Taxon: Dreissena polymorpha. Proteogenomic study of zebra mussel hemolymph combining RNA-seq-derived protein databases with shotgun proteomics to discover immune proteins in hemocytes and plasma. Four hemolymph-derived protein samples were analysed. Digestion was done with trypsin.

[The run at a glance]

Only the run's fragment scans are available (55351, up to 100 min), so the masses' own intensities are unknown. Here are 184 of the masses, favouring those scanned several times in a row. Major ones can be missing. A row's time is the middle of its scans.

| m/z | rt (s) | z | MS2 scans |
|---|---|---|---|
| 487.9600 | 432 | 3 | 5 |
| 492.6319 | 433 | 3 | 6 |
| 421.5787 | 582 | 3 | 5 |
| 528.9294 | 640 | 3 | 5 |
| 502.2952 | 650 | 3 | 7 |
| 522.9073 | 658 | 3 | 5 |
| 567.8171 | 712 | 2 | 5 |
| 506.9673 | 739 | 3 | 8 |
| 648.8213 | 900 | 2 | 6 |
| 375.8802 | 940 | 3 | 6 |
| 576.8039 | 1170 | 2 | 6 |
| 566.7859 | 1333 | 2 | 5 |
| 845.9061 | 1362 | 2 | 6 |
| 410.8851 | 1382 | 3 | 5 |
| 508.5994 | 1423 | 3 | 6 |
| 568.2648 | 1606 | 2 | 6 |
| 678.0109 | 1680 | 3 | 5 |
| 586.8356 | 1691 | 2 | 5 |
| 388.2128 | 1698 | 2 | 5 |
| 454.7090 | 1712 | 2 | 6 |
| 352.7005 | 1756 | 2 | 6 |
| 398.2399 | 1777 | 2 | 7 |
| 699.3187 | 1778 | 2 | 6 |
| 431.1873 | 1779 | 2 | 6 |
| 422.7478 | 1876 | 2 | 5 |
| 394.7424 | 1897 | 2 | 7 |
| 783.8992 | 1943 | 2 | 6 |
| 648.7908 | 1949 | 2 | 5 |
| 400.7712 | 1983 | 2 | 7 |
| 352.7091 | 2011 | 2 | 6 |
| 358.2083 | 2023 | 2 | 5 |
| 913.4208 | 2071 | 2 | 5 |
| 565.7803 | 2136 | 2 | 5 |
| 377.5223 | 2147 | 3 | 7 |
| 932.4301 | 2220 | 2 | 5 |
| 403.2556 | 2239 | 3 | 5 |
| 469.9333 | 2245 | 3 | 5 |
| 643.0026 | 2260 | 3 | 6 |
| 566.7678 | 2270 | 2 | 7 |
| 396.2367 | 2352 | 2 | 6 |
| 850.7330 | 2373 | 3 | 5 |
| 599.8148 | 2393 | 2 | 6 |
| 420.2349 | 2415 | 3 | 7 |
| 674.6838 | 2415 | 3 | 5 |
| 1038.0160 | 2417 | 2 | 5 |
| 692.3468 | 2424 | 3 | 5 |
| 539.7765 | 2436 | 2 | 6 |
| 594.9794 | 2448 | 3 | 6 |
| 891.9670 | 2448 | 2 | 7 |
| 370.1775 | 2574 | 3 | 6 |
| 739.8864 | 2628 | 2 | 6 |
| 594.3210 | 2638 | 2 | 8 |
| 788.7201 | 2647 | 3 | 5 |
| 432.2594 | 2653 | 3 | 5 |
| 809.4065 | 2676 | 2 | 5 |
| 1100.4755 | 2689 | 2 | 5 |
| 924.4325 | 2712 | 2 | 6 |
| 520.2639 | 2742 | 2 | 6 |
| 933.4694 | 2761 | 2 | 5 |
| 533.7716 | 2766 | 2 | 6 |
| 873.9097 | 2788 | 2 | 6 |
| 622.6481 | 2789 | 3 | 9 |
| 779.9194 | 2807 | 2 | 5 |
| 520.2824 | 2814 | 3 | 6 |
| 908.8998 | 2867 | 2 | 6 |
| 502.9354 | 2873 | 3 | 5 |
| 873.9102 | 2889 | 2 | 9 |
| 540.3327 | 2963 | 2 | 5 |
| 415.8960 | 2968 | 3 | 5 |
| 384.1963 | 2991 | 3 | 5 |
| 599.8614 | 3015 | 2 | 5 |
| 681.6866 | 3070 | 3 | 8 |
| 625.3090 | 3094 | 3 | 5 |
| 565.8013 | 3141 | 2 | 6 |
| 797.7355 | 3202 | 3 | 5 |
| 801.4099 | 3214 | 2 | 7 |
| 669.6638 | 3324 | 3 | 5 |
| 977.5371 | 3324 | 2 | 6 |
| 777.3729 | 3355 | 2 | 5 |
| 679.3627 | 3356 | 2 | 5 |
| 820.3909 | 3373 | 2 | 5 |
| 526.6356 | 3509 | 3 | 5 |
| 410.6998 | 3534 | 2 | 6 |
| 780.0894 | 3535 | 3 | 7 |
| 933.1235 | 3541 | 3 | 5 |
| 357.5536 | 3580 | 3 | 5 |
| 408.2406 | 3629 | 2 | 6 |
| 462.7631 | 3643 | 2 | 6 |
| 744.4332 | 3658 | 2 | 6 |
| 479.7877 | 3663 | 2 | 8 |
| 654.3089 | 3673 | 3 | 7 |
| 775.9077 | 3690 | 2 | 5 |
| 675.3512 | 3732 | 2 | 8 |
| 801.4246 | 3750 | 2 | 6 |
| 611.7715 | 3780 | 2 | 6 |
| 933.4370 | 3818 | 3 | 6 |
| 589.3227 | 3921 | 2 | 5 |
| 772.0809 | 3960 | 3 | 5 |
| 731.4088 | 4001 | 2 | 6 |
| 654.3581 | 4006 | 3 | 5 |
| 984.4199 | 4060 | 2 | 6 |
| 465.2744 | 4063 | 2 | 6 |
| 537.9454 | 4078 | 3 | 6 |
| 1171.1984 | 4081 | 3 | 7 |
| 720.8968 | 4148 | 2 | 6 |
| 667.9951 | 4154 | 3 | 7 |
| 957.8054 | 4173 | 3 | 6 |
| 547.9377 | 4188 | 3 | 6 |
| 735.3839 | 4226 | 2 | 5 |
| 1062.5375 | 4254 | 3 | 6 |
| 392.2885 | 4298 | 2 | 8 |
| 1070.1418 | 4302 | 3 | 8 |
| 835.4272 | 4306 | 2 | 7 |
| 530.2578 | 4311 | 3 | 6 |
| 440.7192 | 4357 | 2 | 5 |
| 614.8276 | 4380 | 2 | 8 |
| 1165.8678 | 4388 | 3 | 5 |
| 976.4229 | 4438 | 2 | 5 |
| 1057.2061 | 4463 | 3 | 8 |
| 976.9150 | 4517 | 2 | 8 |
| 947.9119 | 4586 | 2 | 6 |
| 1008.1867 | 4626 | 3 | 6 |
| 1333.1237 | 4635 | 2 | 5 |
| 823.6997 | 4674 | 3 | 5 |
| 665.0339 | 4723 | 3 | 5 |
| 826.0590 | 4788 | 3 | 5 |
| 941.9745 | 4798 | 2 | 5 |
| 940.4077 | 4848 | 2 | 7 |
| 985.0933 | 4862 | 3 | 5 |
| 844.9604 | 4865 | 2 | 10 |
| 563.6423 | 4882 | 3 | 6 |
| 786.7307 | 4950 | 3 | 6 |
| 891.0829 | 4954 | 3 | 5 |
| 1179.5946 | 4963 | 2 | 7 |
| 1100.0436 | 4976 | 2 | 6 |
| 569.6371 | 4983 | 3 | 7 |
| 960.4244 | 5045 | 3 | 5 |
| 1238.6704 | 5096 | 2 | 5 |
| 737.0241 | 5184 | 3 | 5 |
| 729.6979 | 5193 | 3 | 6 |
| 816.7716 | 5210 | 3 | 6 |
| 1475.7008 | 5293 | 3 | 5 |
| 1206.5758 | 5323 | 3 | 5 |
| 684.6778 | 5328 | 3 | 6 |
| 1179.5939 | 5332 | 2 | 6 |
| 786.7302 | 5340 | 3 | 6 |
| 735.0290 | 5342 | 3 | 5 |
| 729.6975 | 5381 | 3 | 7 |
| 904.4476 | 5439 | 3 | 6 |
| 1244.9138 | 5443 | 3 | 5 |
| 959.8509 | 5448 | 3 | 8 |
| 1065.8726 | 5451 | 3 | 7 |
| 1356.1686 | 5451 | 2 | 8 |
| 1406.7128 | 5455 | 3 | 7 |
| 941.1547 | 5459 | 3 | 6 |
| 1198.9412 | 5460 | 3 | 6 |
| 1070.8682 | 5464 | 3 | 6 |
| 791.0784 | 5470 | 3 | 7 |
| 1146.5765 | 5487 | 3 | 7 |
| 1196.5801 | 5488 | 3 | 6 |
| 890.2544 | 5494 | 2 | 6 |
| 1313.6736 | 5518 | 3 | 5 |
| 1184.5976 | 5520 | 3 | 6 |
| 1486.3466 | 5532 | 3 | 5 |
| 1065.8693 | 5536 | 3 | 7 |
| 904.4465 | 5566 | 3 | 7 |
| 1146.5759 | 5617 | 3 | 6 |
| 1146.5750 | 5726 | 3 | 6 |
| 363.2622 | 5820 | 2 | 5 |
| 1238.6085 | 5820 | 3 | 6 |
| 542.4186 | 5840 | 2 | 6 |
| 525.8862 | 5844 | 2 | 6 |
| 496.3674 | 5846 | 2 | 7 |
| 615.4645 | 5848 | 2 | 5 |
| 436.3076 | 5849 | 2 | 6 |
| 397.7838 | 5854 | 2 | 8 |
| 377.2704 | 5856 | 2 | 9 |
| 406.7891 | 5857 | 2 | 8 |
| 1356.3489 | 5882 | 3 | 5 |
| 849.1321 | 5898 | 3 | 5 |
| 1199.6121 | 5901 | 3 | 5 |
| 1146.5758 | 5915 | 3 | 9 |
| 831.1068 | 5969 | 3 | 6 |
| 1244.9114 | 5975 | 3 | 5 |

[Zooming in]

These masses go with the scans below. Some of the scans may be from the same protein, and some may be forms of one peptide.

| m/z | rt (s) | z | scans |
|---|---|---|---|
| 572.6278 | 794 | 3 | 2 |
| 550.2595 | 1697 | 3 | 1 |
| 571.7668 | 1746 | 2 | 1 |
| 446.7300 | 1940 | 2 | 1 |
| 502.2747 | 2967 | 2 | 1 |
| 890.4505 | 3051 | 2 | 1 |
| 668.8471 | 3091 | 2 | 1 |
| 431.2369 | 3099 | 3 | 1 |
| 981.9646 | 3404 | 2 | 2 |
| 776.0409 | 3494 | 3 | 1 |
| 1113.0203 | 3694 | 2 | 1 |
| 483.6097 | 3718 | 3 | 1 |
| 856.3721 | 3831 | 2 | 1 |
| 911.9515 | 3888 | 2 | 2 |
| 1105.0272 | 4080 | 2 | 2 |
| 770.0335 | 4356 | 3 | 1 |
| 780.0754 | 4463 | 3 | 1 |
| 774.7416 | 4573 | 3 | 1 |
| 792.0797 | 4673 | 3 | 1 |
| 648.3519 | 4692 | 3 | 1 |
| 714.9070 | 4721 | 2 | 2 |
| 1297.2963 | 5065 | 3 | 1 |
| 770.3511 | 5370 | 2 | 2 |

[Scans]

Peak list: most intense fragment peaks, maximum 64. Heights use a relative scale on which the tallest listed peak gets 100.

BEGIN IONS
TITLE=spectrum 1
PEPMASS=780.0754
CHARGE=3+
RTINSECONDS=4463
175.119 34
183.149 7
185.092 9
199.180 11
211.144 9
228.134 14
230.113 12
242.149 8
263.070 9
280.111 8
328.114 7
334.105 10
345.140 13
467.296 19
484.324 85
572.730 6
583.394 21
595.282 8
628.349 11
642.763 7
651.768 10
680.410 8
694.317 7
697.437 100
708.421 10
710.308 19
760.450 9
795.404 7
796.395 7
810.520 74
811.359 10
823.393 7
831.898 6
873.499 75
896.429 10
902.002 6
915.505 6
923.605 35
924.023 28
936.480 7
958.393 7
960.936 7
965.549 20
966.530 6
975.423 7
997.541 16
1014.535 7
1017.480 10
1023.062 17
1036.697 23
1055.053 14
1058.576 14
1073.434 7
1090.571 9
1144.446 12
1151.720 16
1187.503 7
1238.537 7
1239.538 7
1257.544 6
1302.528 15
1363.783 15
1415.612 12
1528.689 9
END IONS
Identified fragments:
y1 +R: 175.119
y4 +PLV: 484.324
y5 +V: 583.394
y6 +N: 697.437
y7 +I: 810.520
y8 +L: 923.605
y9 +I: 1036.697
y10 +D: 1151.720
y12 +PD: 1363.783
y13(2+) +R: 760.450
y15(2+) +PE: 873.499
y16(2+) +T: 924.023
y17(2+) +M(+15.99): 997.541
y18(2+) +D: 1055.053
y19(2+) +A: 1090.571
b3 +SAA: 230.113
b4 +D: 345.140
b9: 975.423
b11 +PD: 1187.503
b12 +D: 1302.528
b12(2+): 651.768
b13 +I: 1415.612
b14 +L: 1528.689
y4-NH3: 467.296
y6-NH3: 680.410
y16-NH3(2+): 915.505
y18-CH4SO(2+): 1023.062
y19-CH4SO(2+): 1058.576
b9-NH3: 958.393
b12-CH4SO: 1238.537
b12-H2O(2+): 642.763
int. PL-CO: 183.149
int. PL: 211.144
int. IN: 228.134
int. DM(+15.99): 263.070
int. PDD: 328.114
int. ADM(+15.99): 334.105
int. PERPD: 595.282
int. PERPDD: 710.308
b12-CH4SO M+1: 1239.538
Best match: SAADM(+15.99)TPERPDDILINVPLVR
ID confidence: 99%
From: Myosin motor domain-containing protein (DPMN_000729, A0A9D4MHX9)

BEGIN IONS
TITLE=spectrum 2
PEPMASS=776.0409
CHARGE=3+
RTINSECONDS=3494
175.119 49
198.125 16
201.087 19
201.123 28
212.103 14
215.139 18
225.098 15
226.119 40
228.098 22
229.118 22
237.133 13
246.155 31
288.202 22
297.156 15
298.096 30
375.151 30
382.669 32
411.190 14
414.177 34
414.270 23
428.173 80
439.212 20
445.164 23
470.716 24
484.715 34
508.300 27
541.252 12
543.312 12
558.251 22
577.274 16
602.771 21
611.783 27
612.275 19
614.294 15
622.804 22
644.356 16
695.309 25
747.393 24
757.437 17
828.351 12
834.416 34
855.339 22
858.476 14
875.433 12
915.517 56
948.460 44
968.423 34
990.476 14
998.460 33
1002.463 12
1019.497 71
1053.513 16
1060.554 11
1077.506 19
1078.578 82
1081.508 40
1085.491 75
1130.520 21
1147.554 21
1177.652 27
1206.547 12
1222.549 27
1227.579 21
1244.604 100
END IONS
Identified fragments:
y1 +R: 175.119
y2 +L: 288.202
y4 +C(+57.02)E: 577.274
y6 +GL: 747.393
y7 +S: 834.416
y8 +N: 948.460
y9 +A: 1019.497
y10 +Q: 1147.554
y11 +P: 1244.604
y11(2+): 622.804
b2 +C(+57.02)H: 298.096
b3 +F: 445.164
b4 +I: 558.251
b5 +H: 695.309
b6 +C(+57.02): 855.339
b6(2+): 428.173
b7 +L: 968.423
b7(2+): 484.715
b8 +L: 1081.508
b8(2+): 541.252
y9-NH3: 1002.463
y10-NH3: 1130.520
y11-NH3: 1227.579
y11-NH3(2+): 614.294
y15-H2O(2+): 875.433
a8: 1053.513
int. PQ-CO: 198.125
int. PQ: 226.119
int. PQA: 297.156
Best match: C(+57.02)HFIHC(+57.02)LLPQANSGLC(+57.02)ELR with an M+1 precursor
ID confidence: 99%
From: Myosin motor domain-containing protein (DPMN_000729, A0A9D4MHX9)

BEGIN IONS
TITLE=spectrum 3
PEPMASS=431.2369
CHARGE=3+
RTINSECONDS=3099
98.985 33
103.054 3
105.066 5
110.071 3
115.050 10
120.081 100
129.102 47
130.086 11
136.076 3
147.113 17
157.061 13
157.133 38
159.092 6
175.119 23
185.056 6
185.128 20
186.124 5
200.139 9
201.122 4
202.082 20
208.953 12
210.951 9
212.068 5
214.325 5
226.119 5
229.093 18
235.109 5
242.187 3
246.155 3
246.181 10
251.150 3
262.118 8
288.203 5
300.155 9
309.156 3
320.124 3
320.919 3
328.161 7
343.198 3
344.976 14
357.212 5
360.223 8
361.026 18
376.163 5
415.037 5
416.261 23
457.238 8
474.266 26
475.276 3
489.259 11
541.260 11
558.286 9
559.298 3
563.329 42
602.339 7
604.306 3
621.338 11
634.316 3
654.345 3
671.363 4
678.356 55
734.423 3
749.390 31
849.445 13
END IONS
Identified fragments:
y1 +K: 147.113
y2 +V: 246.181
y3 +N: 360.223
y4 +N: 474.266
y5 +F: 621.338
y6 +L: 734.423
y7 +D: 849.445
b2 +SN: 202.082
b5 +IKD: 558.286
y1-H2O: 129.102
y1-NH3: 130.086
y3-NH3: 343.198
y4-NH3: 457.238
y5-NH3: 604.306
b2-NH3: 185.056
b5-NH3: 541.260
b6-NH3: 654.345
int. NNV: 328.161
int. IKD: 357.212
int. FNN: 376.163
immonium F: 120.081
Best match: SNIKDLFNNVK
ID confidence: 99%
From: Myosin motor domain-containing protein (DPMN_000729, A0A9D4MHX9)

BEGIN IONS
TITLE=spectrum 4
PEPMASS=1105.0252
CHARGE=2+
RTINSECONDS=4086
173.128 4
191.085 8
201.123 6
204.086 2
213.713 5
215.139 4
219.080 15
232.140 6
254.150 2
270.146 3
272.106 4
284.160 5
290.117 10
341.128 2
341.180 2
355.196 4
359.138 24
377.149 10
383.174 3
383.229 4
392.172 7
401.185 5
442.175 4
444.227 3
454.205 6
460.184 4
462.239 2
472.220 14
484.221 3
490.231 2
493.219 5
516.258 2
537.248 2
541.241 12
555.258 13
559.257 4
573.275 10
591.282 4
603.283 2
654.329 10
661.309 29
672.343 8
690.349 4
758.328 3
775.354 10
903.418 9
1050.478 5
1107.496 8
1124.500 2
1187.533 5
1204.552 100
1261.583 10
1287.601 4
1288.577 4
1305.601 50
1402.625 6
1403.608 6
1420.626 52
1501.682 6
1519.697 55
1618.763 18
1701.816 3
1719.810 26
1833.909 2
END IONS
Identified fragments:
y2 +GR: 232.140
y3 +C(+57.02): 392.172
y4 +T: 493.219
y6 +PA: 661.309
y7 +N: 775.354
y8 +Q: 903.418
y9 +F: 1050.478
y10 +G: 1107.496
y11 +P: 1204.552
y12 +T: 1305.601
y13 +D: 1420.626
y14 +V: 1519.697
y15 +V: 1618.763
y16 +T: 1719.810
b2 +SM: 219.080
b3 +A: 290.117
b4 +S: 377.149
b5 +I: 490.231
b6 +T: 591.282
b7 +V: 690.349
y7-NH3: 758.328
y11-NH3: 1187.533
y12-H2O: 1287.601
y12-NH3: 1288.577
y13-H2O: 1402.625
y13-NH3: 1403.608
y14-H2O: 1501.682
y16-H2O: 1701.816
b3-H2O: 272.106
b4-H2O: 359.138
b5-H2O: 472.220
b6-H2O: 573.275
b7-H2O: 672.343
a2: 191.085
a5: 462.239
int. SI-CO: 173.128
int. SI: 201.123
int. IT: 215.139
int. PAT: 270.146
Best match: SMASITVVDTPGFQNPATC(+57.02)GR
ID confidence: 99%
From: Myosin motor domain-containing protein (DPMN_000729, A0A9D4MHX9)

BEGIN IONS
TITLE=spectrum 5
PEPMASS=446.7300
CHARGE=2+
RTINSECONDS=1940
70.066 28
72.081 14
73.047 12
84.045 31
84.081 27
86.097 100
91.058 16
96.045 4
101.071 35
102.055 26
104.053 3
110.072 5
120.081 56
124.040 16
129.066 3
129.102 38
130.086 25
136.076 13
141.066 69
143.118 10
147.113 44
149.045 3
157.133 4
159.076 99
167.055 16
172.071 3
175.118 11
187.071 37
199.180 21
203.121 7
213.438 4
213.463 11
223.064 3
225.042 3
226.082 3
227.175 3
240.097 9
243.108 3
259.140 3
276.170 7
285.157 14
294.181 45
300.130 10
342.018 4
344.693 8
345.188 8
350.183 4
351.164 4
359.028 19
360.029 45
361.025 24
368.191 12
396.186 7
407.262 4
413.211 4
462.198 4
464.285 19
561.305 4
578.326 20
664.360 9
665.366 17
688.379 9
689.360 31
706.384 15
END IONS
Identified fragments:
y1 +K: 147.113
y2 +F: 294.181
y3 +L: 407.262
y4 +G: 464.285
y5 +N: 578.326
y6 +Q: 706.384
b2 +GE: 187.071
y1-H2O: 129.102
y1-NH3: 130.086
y2-H2O: 276.170
y5-NH3: 561.305
y6-NH3: 689.360
y6-NH3(2+): 345.188
a2: 159.076
int. NG: 172.071
int. QN: 243.108
int. NGL: 285.157
int. QNG: 300.130
int. QNGL: 413.211
immonium E-H2O: 84.045
immonium K-NH3: 84.081
immonium L/I: 86.097
immonium Q: 101.071
immonium E: 102.055
immonium F: 120.081
Best match: GEQNGLFK
ID confidence: 99%
From: Fascin (DPMN_023724, A0A9D4LMM8)

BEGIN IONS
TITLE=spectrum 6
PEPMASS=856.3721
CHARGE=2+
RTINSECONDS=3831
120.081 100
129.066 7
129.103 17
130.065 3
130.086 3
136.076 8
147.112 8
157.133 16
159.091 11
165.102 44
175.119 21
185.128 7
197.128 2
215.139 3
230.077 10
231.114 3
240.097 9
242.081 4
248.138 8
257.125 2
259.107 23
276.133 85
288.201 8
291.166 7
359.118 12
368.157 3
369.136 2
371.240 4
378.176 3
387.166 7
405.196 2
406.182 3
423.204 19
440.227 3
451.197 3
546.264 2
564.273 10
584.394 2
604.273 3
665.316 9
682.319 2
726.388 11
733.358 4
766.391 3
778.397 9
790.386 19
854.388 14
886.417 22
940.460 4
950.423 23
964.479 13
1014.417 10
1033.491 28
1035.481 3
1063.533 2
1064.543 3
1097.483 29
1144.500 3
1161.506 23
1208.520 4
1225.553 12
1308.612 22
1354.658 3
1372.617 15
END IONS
Identified fragments:
y1 +R: 175.119
y2 +I: 288.201
y8: 854.388
y9 +C(+57.02): 1014.417
y10 +F: 1161.506
b2 +FQ: 276.133
b3 +F: 423.204
y8-CH4SO: 790.386
y9-CH4SO: 950.423
y10-CH4SO: 1097.483
y11-CH4SO: 1225.553
y12-CH4SO: 1372.617
b2-NH3: 259.107
b3-H2O: 405.196
b3-NH3: 406.182
a2: 248.138
int. AI-CO: 157.133
int. AI: 185.128
immonium F: 120.081
Best match: FQFQFC(+57.02)GGSM(+15.99)M(+15.99)AIR
ID confidence: 99%
From: Fascin (DPMN_023724, A0A9D4LMM8)

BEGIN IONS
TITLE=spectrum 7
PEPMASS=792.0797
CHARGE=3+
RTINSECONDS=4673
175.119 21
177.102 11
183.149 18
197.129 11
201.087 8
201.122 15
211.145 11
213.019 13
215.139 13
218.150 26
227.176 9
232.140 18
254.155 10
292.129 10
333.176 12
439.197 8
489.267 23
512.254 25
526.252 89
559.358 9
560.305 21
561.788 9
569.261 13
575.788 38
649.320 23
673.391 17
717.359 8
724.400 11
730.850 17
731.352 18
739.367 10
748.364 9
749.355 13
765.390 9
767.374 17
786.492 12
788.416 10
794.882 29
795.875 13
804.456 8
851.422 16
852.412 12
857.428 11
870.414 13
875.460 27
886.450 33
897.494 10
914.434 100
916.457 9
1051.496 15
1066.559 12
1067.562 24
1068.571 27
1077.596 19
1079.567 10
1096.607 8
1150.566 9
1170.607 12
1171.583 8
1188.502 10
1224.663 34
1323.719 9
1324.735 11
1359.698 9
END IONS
Identified fragments:
y2 +AK: 218.150
y3 +D: 333.176
y5 +GV: 489.267
y6 +A: 560.305
y7 +L: 673.391
y10 +YQL: 1077.596
y11 +F: 1224.663
y12 +V: 1323.719
b5: 569.261
b7 +PT: 767.374
b8 +F: 914.434
b9 +H: 1051.496
b9(2+): 526.252
b10 +V: 1150.566
b10(2+): 575.788
b11(2+) +F: 649.320
b12(2+) +Y: 730.850
b13(2+) +Q: 794.882
b14(2+) +L: 851.422
y2-NH3: 201.122
b7-H2O: 749.355
int. LL: 227.176
int. YQ: 292.129
int. FYQ: 439.197
b12(2+) M+1: 731.352
Best match: RPEGEPTFHVFYQLLAGVDAK
ID confidence: 99%
From: Myosin motor domain-containing protein (DPMN_000729, A0A9D4MHX9)

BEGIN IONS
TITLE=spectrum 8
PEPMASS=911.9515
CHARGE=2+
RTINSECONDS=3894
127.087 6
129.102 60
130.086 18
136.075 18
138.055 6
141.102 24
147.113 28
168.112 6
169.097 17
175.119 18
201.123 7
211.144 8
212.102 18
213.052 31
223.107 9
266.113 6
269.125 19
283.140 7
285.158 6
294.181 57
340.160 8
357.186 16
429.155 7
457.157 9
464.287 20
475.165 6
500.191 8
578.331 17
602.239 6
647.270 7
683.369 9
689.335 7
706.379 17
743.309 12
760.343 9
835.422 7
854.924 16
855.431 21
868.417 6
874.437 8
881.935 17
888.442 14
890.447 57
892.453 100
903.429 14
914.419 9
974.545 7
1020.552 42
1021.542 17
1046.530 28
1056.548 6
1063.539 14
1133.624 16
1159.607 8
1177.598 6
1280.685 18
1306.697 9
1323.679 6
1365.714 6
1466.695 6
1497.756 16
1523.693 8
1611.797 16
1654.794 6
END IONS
Compared with scan 5, this peptide measures about 930.44 Da heavier. Recurring here: that scan's y1, y2, y4, y5 and y6.
Identified fragments:
y1 +K: 147.113
y2 +F: 294.181
y4 +GL: 464.287
y5 +N: 578.331
y6 +Q: 706.379
y7 +E: 835.422
y8 +G: 892.453
y9 +K(+43.01): 1063.539
y14: 1654.794
b2 +AP: 169.097
b3 +N: 283.140
b4 +G: 340.160
b5 +C(+57.02): 500.191
b6 +F: 647.270
b7 +L: 760.343
y1-H2O: 129.102
y1-NH3: 130.086
y8-H2O: 874.437
y9-NH3: 1046.530
y10-NH3: 1159.607
y12-NH3: 1466.695
b3-NH3: 266.113
b7-NH3: 743.309
b8-NH3: 914.419
a2: 141.102
prec-NH3(2+): 903.429
int. PN: 212.102
int. PNG: 269.125
int. NGL: 285.158
int. PNGC(+57.02): 429.155
Best match: APNGC(+57.02)FLK(+43.01)GEQNGLFK
ID confidence: 90%
From: Fascin (DPMN_023724, A0A9D4LMM8)

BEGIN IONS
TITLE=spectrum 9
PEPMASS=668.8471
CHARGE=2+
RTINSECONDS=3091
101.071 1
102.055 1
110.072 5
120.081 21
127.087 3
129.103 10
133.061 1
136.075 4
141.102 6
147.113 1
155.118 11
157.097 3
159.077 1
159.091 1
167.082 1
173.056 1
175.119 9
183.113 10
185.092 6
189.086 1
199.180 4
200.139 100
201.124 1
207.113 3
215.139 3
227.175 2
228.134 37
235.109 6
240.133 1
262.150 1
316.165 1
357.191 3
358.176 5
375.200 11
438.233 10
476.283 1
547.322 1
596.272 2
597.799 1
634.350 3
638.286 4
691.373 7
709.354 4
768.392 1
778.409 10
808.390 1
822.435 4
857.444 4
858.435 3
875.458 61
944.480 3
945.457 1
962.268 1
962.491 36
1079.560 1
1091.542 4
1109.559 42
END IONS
Identified fragments:
y1 +R: 175.119
y2 +S: 262.150
y4 +TL: 476.283
y5 +A: 547.322
y6 +S: 634.350
y7 +G: 691.373
y8 +S: 778.409
y9 +P: 875.458
y9(2+): 438.233
y10 +S: 962.491
y11 +F: 1109.559
b2 +NI: 228.134
b3 +F: 375.200
y9-H2O: 857.444
y9-NH3: 858.435
y10-H2O: 944.480
y10-NH3: 945.457
y11-H2O: 1091.542
b3-H2O: 357.191
b3-NH3: 358.176
a2: 200.139
int. SP-CO: 157.097
int. SA: 159.077
int. SP-H2O: 167.082
int. LS-H2O: 183.113
int. SP: 185.092
int. LS: 201.124
int. FS-CO: 207.113
int. TL: 215.139
int. FS: 235.109
immonium F: 120.081
Best match: NIFSPSGSATLSR
ID confidence: 99%
From: Myosin motor domain-containing protein (DPMN_000729, A0A9D4MHX9)

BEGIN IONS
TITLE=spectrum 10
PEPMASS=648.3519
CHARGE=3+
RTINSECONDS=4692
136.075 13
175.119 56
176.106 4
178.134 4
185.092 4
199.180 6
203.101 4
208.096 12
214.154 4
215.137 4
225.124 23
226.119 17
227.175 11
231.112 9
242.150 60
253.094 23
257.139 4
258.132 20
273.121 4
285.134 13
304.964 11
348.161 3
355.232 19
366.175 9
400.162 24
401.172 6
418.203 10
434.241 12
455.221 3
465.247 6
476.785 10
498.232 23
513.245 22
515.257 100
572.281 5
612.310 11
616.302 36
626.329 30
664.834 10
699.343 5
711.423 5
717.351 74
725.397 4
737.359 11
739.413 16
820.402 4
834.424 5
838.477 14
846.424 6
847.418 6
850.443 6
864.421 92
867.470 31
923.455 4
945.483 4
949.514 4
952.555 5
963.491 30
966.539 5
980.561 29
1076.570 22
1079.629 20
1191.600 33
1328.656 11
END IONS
Identified fragments:
y1 +R: 175.119
y3 +QD: 418.203
y4 +P: 515.257
y4(2+): 258.132
y5 +T: 616.302
y6 +T: 717.351
y7 +F: 864.421
y8 +V: 963.491
y9 +L: 1076.570
y10 +D: 1191.600
y11 +H: 1328.656
y11(2+): 664.834
b2 +LQ: 242.150
b3 +L: 355.232
b7: 867.470
b7(2+): 434.241
b8 +L: 980.561
b9 +V: 1079.629
y2-NH3: 273.121
y3-NH3: 401.172
y4-NH3: 498.232
y6-H2O: 699.343
y8-H2O: 945.483
b2-NH3: 225.124
b7-NH3: 850.443
a2: 214.154
a8: 952.555
int. TT-H2O: 185.092
int. LL-CO: 199.180
int. TT: 203.101
int. PQ: 226.119
int. LL: 227.175
int. HD: 253.094
int. FH-CO: 257.139
int. FH: 285.134
int. HDL: 366.175
int. FHD: 400.162
int. HDLV: 465.247
int. LFHD: 513.245
Best match: LQLLFHDLVFTTPQDR
ID confidence: 99%
From: Myosin motor domain-containing protein (DPMN_000729, A0A9D4MHX9)

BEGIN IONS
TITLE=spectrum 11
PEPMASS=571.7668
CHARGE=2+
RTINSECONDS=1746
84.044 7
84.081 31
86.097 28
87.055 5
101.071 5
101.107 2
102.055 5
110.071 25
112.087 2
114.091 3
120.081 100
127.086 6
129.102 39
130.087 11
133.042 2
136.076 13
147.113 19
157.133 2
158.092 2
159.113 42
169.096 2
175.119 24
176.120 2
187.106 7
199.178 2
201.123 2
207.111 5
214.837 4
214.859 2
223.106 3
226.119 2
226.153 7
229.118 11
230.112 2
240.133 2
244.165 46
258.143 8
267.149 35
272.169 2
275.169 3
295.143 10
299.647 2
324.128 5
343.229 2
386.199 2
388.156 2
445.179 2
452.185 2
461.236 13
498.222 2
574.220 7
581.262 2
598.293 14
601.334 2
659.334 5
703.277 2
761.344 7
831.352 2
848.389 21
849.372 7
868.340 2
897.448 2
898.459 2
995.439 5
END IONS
Identified fragments:
y1 +K: 147.113
y2 +Q: 275.169
y4 +GE: 461.236
y5 +H: 598.293
y5(2+): 299.647
y6 +Y: 761.344
y7 +S: 848.389
y8 +F: 995.439
b2 +FF: 295.143
y1-H2O: 129.102
y1-NH3: 130.087
y2-NH3: 258.143
y3-H2O: 386.199
y5-NH3: 581.262
y7-NH3: 831.352
a2: 267.149
int. HGE: 324.128
int. SYHG: 445.179
int. HGEQ: 452.185
immonium E-H2O: 84.044
immonium K-NH3: 84.081
immonium Q: 101.071
immonium K: 101.107
immonium E: 102.055
immonium H: 110.071
immonium F: 120.081
immonium Y: 136.076
Best match: FFSYHGEQK
ID confidence: 99%
From: Myosin motor domain-containing protein (DPMN_000729, A0A9D4MHX9)

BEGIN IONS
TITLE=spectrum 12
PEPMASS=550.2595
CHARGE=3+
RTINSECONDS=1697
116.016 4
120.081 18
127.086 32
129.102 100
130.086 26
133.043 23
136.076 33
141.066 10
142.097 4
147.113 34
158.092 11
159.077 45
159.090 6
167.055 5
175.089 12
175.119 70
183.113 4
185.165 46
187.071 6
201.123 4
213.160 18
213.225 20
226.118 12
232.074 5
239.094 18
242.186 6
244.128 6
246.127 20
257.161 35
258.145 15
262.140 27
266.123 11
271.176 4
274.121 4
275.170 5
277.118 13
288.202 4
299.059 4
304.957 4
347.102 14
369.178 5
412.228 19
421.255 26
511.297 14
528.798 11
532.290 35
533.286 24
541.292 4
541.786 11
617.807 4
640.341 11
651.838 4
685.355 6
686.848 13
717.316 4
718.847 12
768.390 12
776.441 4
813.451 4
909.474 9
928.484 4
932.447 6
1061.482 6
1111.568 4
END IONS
Identified fragments:
y1 +K: 147.113
y2 +Q: 275.170
y3 +H: 412.228
y4 +V: 511.297
y5 +E: 640.341
y7 +YE: 932.447
y8 +E: 1061.482
y10(2+) +LK: 651.838
b2 +DA: 187.071
b3 +C(+57.02): 347.102
b6 +LKE: 717.316
y1-H2O: 129.102
y1-NH3: 130.086
y2-H2O: 257.161
y2-NH3: 258.145
a2: 159.077
immonium C(cam): 133.043
immonium Y: 136.076
Best match: DAC(+57.02)LKEYEEVHQK
ID confidence: 99%
From: Mitochondrial pyruvate carrier (DPMN_045808, A0A9D4D775)

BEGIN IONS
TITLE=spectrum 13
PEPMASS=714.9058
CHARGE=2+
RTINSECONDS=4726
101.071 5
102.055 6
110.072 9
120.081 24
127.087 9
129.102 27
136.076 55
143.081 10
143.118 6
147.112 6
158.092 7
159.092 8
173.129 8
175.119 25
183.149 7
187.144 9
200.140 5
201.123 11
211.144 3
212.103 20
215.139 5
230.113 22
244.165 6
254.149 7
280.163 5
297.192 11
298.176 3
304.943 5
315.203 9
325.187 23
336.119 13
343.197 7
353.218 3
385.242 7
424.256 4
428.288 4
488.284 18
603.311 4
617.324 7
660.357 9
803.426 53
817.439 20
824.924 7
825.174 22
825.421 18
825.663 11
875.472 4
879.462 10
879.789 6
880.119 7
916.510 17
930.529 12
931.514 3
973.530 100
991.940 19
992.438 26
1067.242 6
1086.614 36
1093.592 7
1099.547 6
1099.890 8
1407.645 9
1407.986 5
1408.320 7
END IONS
Identified fragments:
y1 +R: 175.119
y4 +ELA: 488.284
y5 +E: 617.324
y7 +SV: 803.426
y8 +I: 916.510
y9 +G: 973.530
y10 +L: 1086.614
b2 +AA: 143.081
b3 +S: 230.113
b4 +L: 343.197
y1-NH3: 158.092
b3-H2O: 212.103
b4-H2O: 325.187
a4: 315.203
int. SL-CO: 173.129
int. SL: 201.123
int. ASLL: 385.242
immonium E: 102.055
Best match: AASLLGISVEELAR
ID confidence: 99%
From: Myosin motor domain-containing protein (DPMN_000729, A0A9D4MHX9)

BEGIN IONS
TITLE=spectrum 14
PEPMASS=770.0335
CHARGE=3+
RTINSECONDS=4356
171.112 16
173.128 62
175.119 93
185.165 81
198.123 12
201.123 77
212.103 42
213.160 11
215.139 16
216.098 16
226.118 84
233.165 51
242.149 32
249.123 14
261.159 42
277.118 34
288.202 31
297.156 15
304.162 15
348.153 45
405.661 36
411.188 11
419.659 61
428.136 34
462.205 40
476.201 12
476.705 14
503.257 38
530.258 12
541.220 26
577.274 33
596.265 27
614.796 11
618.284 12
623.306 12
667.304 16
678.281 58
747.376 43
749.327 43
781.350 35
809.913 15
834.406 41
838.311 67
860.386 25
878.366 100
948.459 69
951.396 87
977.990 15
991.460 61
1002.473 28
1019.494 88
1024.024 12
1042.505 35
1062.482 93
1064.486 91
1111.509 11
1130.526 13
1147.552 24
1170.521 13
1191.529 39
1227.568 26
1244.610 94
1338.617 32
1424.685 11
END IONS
Identified fragments:
y1 +R: 175.119
y2 +L: 288.202
y4 +C(+57.02)E: 577.274
y6 +GL: 747.376
y7 +S: 834.406
y8 +N: 948.459
y9 +A: 1019.494
y10 +Q: 1147.552
y11 +P: 1244.610
b3 +C(+39.99)HF: 428.136
b4 +I: 541.220
b5 +H: 678.281
b6 +C(+57.02): 838.311
b6(2+): 419.659
b7 +L: 951.396
b7(2+): 476.201
b8 +L: 1064.486
b13(2+): 781.350
y9-NH3: 1002.473
y10-NH3: 1130.526
y11-NH3: 1227.568
int. GL: 171.112
int. PQ-CO: 198.123
int. PQ: 226.118
int. FI-CO: 233.165
int. FI: 261.159
int. PQA: 297.156
b7(2+) M+1: 476.705
Best match: C(+39.99)HFIHC(+57.02)LLPQANSGLC(+57.02)ELR
ID confidence: 70%
From: Myosin motor domain-containing protein (DPMN_000729, A0A9D4MHX9), if the peptide is right

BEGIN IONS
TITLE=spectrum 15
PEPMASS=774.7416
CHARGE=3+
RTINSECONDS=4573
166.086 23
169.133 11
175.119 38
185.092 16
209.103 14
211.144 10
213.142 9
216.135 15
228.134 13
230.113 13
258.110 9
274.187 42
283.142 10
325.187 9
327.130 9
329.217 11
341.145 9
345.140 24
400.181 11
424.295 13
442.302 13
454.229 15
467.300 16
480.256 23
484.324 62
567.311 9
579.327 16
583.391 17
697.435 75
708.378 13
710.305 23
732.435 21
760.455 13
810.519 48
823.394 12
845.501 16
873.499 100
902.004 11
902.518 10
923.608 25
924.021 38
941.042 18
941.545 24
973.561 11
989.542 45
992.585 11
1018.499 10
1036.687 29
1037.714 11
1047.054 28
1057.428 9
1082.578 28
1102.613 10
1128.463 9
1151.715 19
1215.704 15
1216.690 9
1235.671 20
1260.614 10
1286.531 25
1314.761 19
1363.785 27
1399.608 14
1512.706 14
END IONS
Against scan 1, this peptide measures about 16.00 Da lighter. Shared peaks include that scan's y7, y8, y9, y10, y12, y13(2+), y15(2+) and y16(2+). Shifted by that mass, divided by the ion's charge: scan 1's b12 to 1286.531, b13 to 1399.608, b14 to 1512.706, y17(2+) to 989.542, y18(2+) to 1047.054.
Identified fragments:
y1 +R: 175.119
y2 +V: 274.187
y4 +PL: 484.324
y5 +V: 583.391
y6 +N: 697.435
y7 +I: 810.519
y8 +L: 923.608
y9 +I: 1036.687
y10 +D: 1151.715
y12 +PD: 1363.785
y13(2+) +R: 760.455
y15(2+) +PE: 873.499
y16(2+) +T: 924.021
y17(2+) +M: 989.542
y18(2+) +D: 1047.054
y19(2+) +A: 1082.578
b3 +SAA: 230.113
b4 +D: 345.140
b12: 1286.531
b13 +I: 1399.608
b14 +L: 1512.706
y4-NH3: 467.300
b4-H2O: 327.130
int. PL: 211.144
int. IN: 228.134
int. AAD: 258.110
int. PERP: 480.256
int. PERPDD: 710.305
Best match: SAADMTPERPDDILINVPLVR
ID confidence: 99%
From: Myosin motor domain-containing protein (DPMN_000729, A0A9D4MHX9)

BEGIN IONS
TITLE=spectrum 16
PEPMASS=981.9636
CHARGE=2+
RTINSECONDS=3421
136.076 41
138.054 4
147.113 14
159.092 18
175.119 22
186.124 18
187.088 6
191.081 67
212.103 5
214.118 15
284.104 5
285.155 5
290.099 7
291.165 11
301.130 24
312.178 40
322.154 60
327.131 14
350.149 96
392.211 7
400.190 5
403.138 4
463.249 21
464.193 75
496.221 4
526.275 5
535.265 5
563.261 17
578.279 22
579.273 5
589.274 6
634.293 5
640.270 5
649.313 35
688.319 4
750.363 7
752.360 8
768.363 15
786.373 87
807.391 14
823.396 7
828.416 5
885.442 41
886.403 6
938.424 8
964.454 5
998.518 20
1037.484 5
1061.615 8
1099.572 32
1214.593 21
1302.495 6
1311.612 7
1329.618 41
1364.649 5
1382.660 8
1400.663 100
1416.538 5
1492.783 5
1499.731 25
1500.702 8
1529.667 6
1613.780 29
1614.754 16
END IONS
Identified fragments:
y1 +K: 147.113
y3 +GS: 291.165
y4 +T: 392.211
y5 +A: 463.249
y6 +D: 578.279
y7 +A: 649.313
y8 +H: 786.373
y9 +V: 885.442
y10 +L: 998.518
y11 +T: 1099.572
y12 +D: 1214.593
y13 +D: 1329.618
y14 +A: 1400.663
y15 +V: 1499.731
y15(2+): 750.363
y16 +N: 1613.780
y16(2+): 807.391
b2 +YW: 350.149
b3 +N: 464.193
b4 +V: 563.261
b5 +A: 634.293
y8-H2O: 768.363
y13-H2O: 1311.612
y14-H2O: 1382.660
a2: 322.154
a4: 535.265
int. NV-CO: 186.124
int. NV: 214.118
int. NVA: 285.155
int. WN: 301.130
immonium Y: 136.076
immonium W: 159.092
Best match: YWNVADDTLVHADATGSK
ID confidence: 99%
From: Fascin (DPMN_023724, A0A9D4LMM8)

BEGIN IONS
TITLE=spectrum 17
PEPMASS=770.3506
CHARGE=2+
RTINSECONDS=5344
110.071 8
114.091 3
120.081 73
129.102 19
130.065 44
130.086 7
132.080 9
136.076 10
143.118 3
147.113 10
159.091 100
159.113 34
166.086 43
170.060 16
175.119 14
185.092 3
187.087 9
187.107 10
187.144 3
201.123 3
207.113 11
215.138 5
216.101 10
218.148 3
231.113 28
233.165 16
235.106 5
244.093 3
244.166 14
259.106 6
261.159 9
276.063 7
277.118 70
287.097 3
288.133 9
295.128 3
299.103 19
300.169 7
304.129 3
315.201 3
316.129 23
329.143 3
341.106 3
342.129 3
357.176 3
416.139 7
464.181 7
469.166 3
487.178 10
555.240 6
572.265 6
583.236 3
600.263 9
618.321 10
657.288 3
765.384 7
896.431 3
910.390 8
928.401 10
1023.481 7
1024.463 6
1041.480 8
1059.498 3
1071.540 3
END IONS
Identified fragments:
y1 +F: 166.086
y2 +E: 295.128
b3 +AN(+0.98)G: 244.093
b5 +NE: 487.178
b6 +I: 600.263
b7 +G: 657.288
b11: 1059.498
y2-H2O: 277.118
b4-NH3: 341.106
b5-H2O: 469.166
b6-NH3: 583.236
b10-H2O: 928.401
b11-H2O: 1041.480
a3: 216.101
a6: 572.265
int. TL-CO: 187.144
int. TL: 215.138
int. N(+0.98)GN: 287.097
int. WE-CO: 288.133
int. LW: 300.169
int. WE: 316.129
int. NEI: 357.176
int. N(+0.98)GNE: 416.139
immonium F: 120.081
immonium W: 159.091
Best match: AN(+0.98)GNEIGSTTLWEF
ID confidence: 95%
From: Fascin (DPMN_023724, A0A9D4LMM8)

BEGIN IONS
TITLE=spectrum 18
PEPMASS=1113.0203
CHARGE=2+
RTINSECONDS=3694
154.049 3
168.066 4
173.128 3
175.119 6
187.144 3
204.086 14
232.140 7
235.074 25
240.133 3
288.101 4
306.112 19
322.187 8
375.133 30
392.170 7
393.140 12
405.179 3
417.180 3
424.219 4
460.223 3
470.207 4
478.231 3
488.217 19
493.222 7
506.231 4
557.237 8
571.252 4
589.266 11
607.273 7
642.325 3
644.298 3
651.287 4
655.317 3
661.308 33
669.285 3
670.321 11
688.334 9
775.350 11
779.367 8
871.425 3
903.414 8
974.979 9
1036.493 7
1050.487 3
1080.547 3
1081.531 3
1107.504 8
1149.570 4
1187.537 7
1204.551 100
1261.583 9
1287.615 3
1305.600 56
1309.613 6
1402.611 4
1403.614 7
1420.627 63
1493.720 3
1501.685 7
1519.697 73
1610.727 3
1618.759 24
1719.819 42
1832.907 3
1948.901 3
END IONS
Against scan 4, this peptide measures about 15.99 Da heavier. Recurring here: that scan's y9, y10, y11, y12, y13, y14, y15 and y16. Shifted by that mass: scan 4's b2 to 235.074, b3 to 306.112, b4 to 393.140, b5 to 506.231, b6 to 607.273.
Identified fragments:
y1 +R: 175.119
y2 +G: 232.140
y3 +C(+57.02): 392.170
y4 +T: 493.222
y6 +PA: 661.308
y7 +N: 775.350
y8 +Q: 903.414
y9 +F: 1050.487
y10 +G: 1107.504
y11 +P: 1204.551
y12 +T: 1305.600
y13 +D: 1420.627
y14 +V: 1519.697
y15 +V: 1618.759
y16 +T: 1719.819
y17 +I: 1832.907
b2 +SM(+15.99): 235.074
b3 +A: 306.112
b4 +S: 393.140
b5 +I: 506.231
b6 +T: 607.273
y11-NH3: 1187.537
y12-H2O(2+): 644.298
y13-H2O: 1402.611
y13-NH3: 1403.614
y14-H2O: 1501.685
b3-H2O: 288.101
b4-H2O: 375.133
b5-H2O: 488.217
b6-H2O: 589.266
b7-H2O: 688.334
a5: 478.231
Best match: SM(+15.99)ASITVVDTPGFQNPATC(+57.02)GR
ID confidence: 99%
From: Myosin motor domain-containing protein (DPMN_000729, A0A9D4MHX9)

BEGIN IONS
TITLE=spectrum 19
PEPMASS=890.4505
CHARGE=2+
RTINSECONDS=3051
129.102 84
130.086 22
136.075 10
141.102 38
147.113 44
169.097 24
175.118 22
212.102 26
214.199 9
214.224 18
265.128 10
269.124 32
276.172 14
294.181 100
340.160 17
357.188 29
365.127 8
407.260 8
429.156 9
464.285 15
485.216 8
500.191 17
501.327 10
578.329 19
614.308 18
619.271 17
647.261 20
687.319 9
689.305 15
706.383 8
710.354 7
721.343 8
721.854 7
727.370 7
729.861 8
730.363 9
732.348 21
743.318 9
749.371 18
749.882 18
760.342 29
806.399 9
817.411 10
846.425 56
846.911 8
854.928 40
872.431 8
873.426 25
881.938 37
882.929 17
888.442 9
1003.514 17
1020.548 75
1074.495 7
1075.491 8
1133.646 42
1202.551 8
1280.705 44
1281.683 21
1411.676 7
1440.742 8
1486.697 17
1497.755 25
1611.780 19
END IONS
Relative to scan 8, this peptide measures about 43.00 Da lighter. The peaks in common include that scan's b5, b6, b7, y1, y2, y4, y5 and y6. Shifted by that mass: scan 8's y9 to 1020.548, y14 to 1611.780.
Identified fragments:
y1 +K: 147.113
y2 +F: 294.181
y3 +L: 407.260
y4 +G: 464.285
y5 +N: 578.329
y6 +Q: 706.383
y9 +KGE: 1020.548
y10 +L: 1133.646
y11 +F: 1280.705
y12 +C(+57.02): 1440.742
y13 +G: 1497.755
y13(2+): 749.371
y14 +N: 1611.780
y14(2+): 806.399
y15(2+) +P: 854.928
b2 +AP: 169.097
b4 +NG: 340.160
b5 +C(+57.02): 500.191
b6 +F: 647.261
b7 +L: 760.342
b8 +K: 888.442
b10 +GE: 1074.495
b11 +Q: 1202.551
b13(2+) +NG: 687.319
b14 +L: 1486.697
y1-H2O: 129.102
y1-NH3: 130.086
y2-H2O: 276.172
y7-H2O: 817.411
y9-NH3: 1003.514
y15-NH3(2+): 846.425
b3-H2O: 265.128
b7-NH3: 743.318
a2: 141.102
a7: 732.348
prec-NH3(2+): 881.938
int. PN: 212.102
int. PNG: 269.124
int. GC(+57.02)F: 365.127
int. PNGC(+57.02): 429.156
int. PNGC(+57.02)FL: 689.305
b10 M+1: 1075.491
Best match: APNGC(+57.02)FLKGEQNGLFK
ID confidence: 99%
From: Fascin (DPMN_023724, A0A9D4LMM8)

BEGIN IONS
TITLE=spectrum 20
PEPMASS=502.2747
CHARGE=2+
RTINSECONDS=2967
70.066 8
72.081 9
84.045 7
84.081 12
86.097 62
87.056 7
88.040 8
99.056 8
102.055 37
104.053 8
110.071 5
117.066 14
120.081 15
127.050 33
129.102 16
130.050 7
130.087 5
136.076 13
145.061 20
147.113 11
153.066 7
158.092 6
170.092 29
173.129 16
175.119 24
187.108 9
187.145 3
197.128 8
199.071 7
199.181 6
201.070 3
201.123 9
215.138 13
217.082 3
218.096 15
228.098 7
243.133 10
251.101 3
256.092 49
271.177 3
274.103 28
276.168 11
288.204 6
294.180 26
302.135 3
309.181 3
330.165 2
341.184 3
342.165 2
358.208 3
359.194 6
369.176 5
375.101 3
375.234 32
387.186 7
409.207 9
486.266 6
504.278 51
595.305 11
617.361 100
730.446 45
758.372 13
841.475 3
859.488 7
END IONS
Identified fragments:
y1 +R: 175.119
y2 +I: 288.204
y3 +S: 375.234
y4 +E: 504.278
y5 +L: 617.361
y5(2+): 309.181
y6 +I: 730.446
y7 +E: 859.488
b2 +GS: 145.061
b3 +E: 274.103
b4 +I: 387.186
y1-NH3: 158.092
y2-NH3: 271.177
y3-NH3: 358.208
y4-H2O: 486.266
y7-H2O: 841.475
b2-H2O: 127.050
b3-H2O: 256.092
b4-H2O: 369.176
a2: 117.066
a4: 359.194
int. SI-CO: 173.129
int. SE-H2O: 199.071
int. SI: 201.123
int. EI-CO: 215.138
int. SE: 217.082
int. EI: 243.133
int. SEI: 330.165
immonium E-H2O: 84.045
immonium L/I: 86.097
immonium E: 102.055
Best match: GSEILESIR
ID confidence: 99%
From: Myosin motor domain-containing protein (DPMN_000729, A0A9D4MHX9)

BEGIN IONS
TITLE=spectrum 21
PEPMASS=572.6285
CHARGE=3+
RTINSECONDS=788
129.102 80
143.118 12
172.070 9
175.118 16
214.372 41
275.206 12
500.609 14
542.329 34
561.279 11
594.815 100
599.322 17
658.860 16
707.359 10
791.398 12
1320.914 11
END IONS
Identified fragments:
y1 +R: 175.118
y6: 599.322
y11(2+): 594.815
y12(2+) +K: 658.860
b2 +GN: 172.070
b14(2+): 707.359
Best match: GNNNKGQFTRPAGAQR
ID confidence: 90%
From: Myosin motor domain-containing protein (DPMN_000729, A0A9D4MHX9)

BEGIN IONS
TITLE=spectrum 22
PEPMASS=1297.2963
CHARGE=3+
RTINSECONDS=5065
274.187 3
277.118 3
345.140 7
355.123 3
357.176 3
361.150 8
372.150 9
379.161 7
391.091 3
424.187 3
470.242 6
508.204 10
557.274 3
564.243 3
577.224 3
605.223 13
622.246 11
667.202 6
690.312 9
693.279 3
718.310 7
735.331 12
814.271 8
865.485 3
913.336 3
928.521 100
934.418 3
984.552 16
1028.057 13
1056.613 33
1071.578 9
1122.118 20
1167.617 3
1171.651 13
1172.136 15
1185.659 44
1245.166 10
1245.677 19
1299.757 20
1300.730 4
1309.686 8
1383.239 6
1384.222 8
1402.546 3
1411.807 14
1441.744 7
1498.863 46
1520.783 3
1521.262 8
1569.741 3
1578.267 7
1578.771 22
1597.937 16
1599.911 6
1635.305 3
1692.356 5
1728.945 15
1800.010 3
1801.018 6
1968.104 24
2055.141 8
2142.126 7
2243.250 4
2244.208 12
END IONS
Identified fragments:
y2 +VR: 274.187
y8: 928.521
y9 +K: 1056.613
y10 +E: 1185.659
y12 +LI: 1411.807
y13 +S: 1498.863
y14 +V: 1597.937
y15 +M: 1728.945
y16 +A: 1800.010
y18 +PA: 1968.104
y18(2+): 984.552
y19 +S: 2055.141
y19(2+): 1028.057
y20 +S: 2142.126
y20(2+): 1071.578
y21 +T: 2243.250
y21(2+): 1122.118
y22(2+) +V: 1171.651
y23(2+) +F: 1245.166
y24(2+) +E: 1309.686
y25(2+) +F: 1383.239
y27(2+) +C(+57.02)D: 1520.783
y28(2+) +D: 1578.267
b3 +YSQ: 379.161
b4 +E: 508.204
b5 +N: 622.246
b6 +I: 735.331
y28-NH3(2+): 1569.741
b3-H2O: 361.150
b5-NH3: 605.223
b6-NH3: 718.310
int. FE: 277.118
int. SQE: 345.140
int. ENI: 357.176
int. QEN: 372.150
int. DC(+57.02)D: 391.091
int. FEF: 424.187
int. PAAMV: 470.242
int. PAAMVS: 557.274
y23(2+) M+1: 1245.677
y28(2+) M+1: 1578.771
y16 M+1: 1801.018
Best match: YSQENIDC(+57.02)DFEFVTSSPAAMVSLIEKPSQQTLVR
ID confidence: 99%
From: Myosin motor domain-containing protein (DPMN_000729, A0A9D4MHX9)

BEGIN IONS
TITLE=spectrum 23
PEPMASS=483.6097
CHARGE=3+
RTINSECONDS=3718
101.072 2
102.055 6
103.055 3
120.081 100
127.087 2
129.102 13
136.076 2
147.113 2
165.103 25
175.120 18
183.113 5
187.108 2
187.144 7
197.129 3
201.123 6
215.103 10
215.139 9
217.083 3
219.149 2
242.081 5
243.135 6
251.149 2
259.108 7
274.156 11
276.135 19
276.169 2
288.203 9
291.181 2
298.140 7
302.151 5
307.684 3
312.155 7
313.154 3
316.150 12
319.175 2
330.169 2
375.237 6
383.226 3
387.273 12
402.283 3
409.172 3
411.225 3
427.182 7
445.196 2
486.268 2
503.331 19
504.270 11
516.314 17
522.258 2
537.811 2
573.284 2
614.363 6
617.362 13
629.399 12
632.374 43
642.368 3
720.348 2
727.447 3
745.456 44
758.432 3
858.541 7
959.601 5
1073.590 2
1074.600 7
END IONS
Identified fragments:
y1 +K: 147.113
y3 +VR: 402.283
y4 +T: 503.331
y5 +E: 632.374
y6 +I: 745.456
y7 +I: 858.541
y9(2+) +DT: 537.811
b2 +FQ: 276.135
y1-H2O: 129.102
y5-H2O: 614.363
y5-H2O(2+): 307.684
y6-H2O: 727.447
y11-H2O(2+): 642.368
b2-NH3: 259.108
int. TV-H2O: 183.113
int. VD-CO: 187.108
int. TI-CO: 187.144
int. TI-H2O: 197.129
int. TV: 201.123
int. VD: 215.103
int. TI: 215.139
int. DT: 217.083
int. IE: 243.135
int. VDT-H2O: 298.140
int. DTI-H2O: 312.155
int. VDT: 316.150
int. DTI: 330.169
int. ETVR: 486.268
immonium Q: 101.072
immonium E: 102.055
immonium F: 120.081
Best match: FQVDTIIETVRK
ID confidence: 99%
From: Myosin motor domain-containing protein (DPMN_000729, A0A9D4MHX9)

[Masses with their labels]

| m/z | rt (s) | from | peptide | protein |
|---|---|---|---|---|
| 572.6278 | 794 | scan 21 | GNNNKGQFTRPAGAQR | Myosin motor domain-containing protein (A0A9D4MHX9) |
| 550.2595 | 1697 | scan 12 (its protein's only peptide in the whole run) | DAC(+57.02)LKEYEEVHQK | Mitochondrial pyruvate carrier (A0A9D4D775) (rests on one peptide) |
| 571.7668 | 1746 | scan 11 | FFSYHGEQK | Myosin motor domain-containing protein (A0A9D4MHX9) |
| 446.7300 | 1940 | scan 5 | GEQNGLFK | Fascin (A0A9D4LMM8) |
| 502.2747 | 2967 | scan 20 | GSEILESIR | Myosin motor domain-containing protein (A0A9D4MHX9) |
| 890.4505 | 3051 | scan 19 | APNGC(+57.02)FLKGEQNGLFK | Fascin (A0A9D4LMM8) |
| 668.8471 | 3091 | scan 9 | NIFSPSGSATLSR | Myosin motor domain-containing protein (A0A9D4MHX9) |
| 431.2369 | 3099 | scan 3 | SNIKDLFNNVK | Myosin motor domain-containing protein (A0A9D4MHX9) |
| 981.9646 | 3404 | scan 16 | YWNVADDTLVHADATGSK | Fascin (A0A9D4LMM8) |
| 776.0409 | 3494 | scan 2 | C(+57.02)HFIHC(+57.02)LLPQANSGLC(+57.02)ELR with an M+1 precursor | Myosin motor domain-containing protein (A0A9D4MHX9) |
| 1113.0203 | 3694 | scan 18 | SM(+15.99)ASITVVDTPGFQNPATC(+57.02)GR | Myosin motor domain-containing protein (A0A9D4MHX9) |
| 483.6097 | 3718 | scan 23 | FQVDTIIETVRK | Myosin motor domain-containing protein (A0A9D4MHX9) |
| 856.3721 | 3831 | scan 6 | FQFQFC(+57.02)GGSM(+15.99)M(+15.99)AIR | Fascin (A0A9D4LMM8) |
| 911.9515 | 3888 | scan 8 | APNGC(+57.02)FLK(+43.01)GEQNGLFK | Fascin (A0A9D4LMM8) |
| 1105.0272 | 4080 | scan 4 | SMASITVVDTPGFQNPATC(+57.02)GR | Myosin motor domain-containing protein (A0A9D4MHX9) |
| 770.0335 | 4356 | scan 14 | C(+39.99)HFIHC(+57.02)LLPQANSGLC(+57.02)ELR (uncertain) | Myosin motor domain-containing protein (A0A9D4MHX9), if the peptide is right |
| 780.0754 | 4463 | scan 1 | SAADM(+15.99)TPERPDDILINVPLVR | Myosin motor domain-containing protein (A0A9D4MHX9) |
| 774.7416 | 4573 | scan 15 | SAADMTPERPDDILINVPLVR | Myosin motor domain-containing protein (A0A9D4MHX9) |
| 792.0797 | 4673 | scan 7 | RPEGEPTFHVFYQLLAGVDAK | Myosin motor domain-containing protein (A0A9D4MHX9) |
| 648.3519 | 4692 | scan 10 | LQLLFHDLVFTTPQDR | Myosin motor domain-containing protein (A0A9D4MHX9) |
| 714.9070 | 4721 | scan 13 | AASLLGISVEELAR | Myosin motor domain-containing protein (A0A9D4MHX9) |
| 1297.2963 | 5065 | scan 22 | YSQENIDC(+57.02)DFEFVTSSPAAMVSLIEKPSQQTLVR | Myosin motor domain-containing protein (A0A9D4MHX9) |
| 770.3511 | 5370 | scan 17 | AN(+0.98)GNEIGSTTLWEF | Fascin (A0A9D4LMM8) |

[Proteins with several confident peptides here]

- Scans 1, 2, 3, 4, 7, 9, 10, 11, 13, 15, 18, 20, 21, 22 and 23: 13 peptides of Myosin motor domain-containing protein (DPMN_000729, A0A9D4MHX9). These scans cover residues 904-924, 995-1037, 1089-1109, 1127-1176, 1212-1220, 1278-1288, 1336-1347, 1350-1389 and 1394-1402 of its 2023 residues. Scan 14 may belong here too.
- Scans 5, 6, 8, 16, 17 and 19: 5 peptides of Fascin (DPMN_023724, A0A9D4LMM8). These scans cover residues 433-494 of its 494 residues.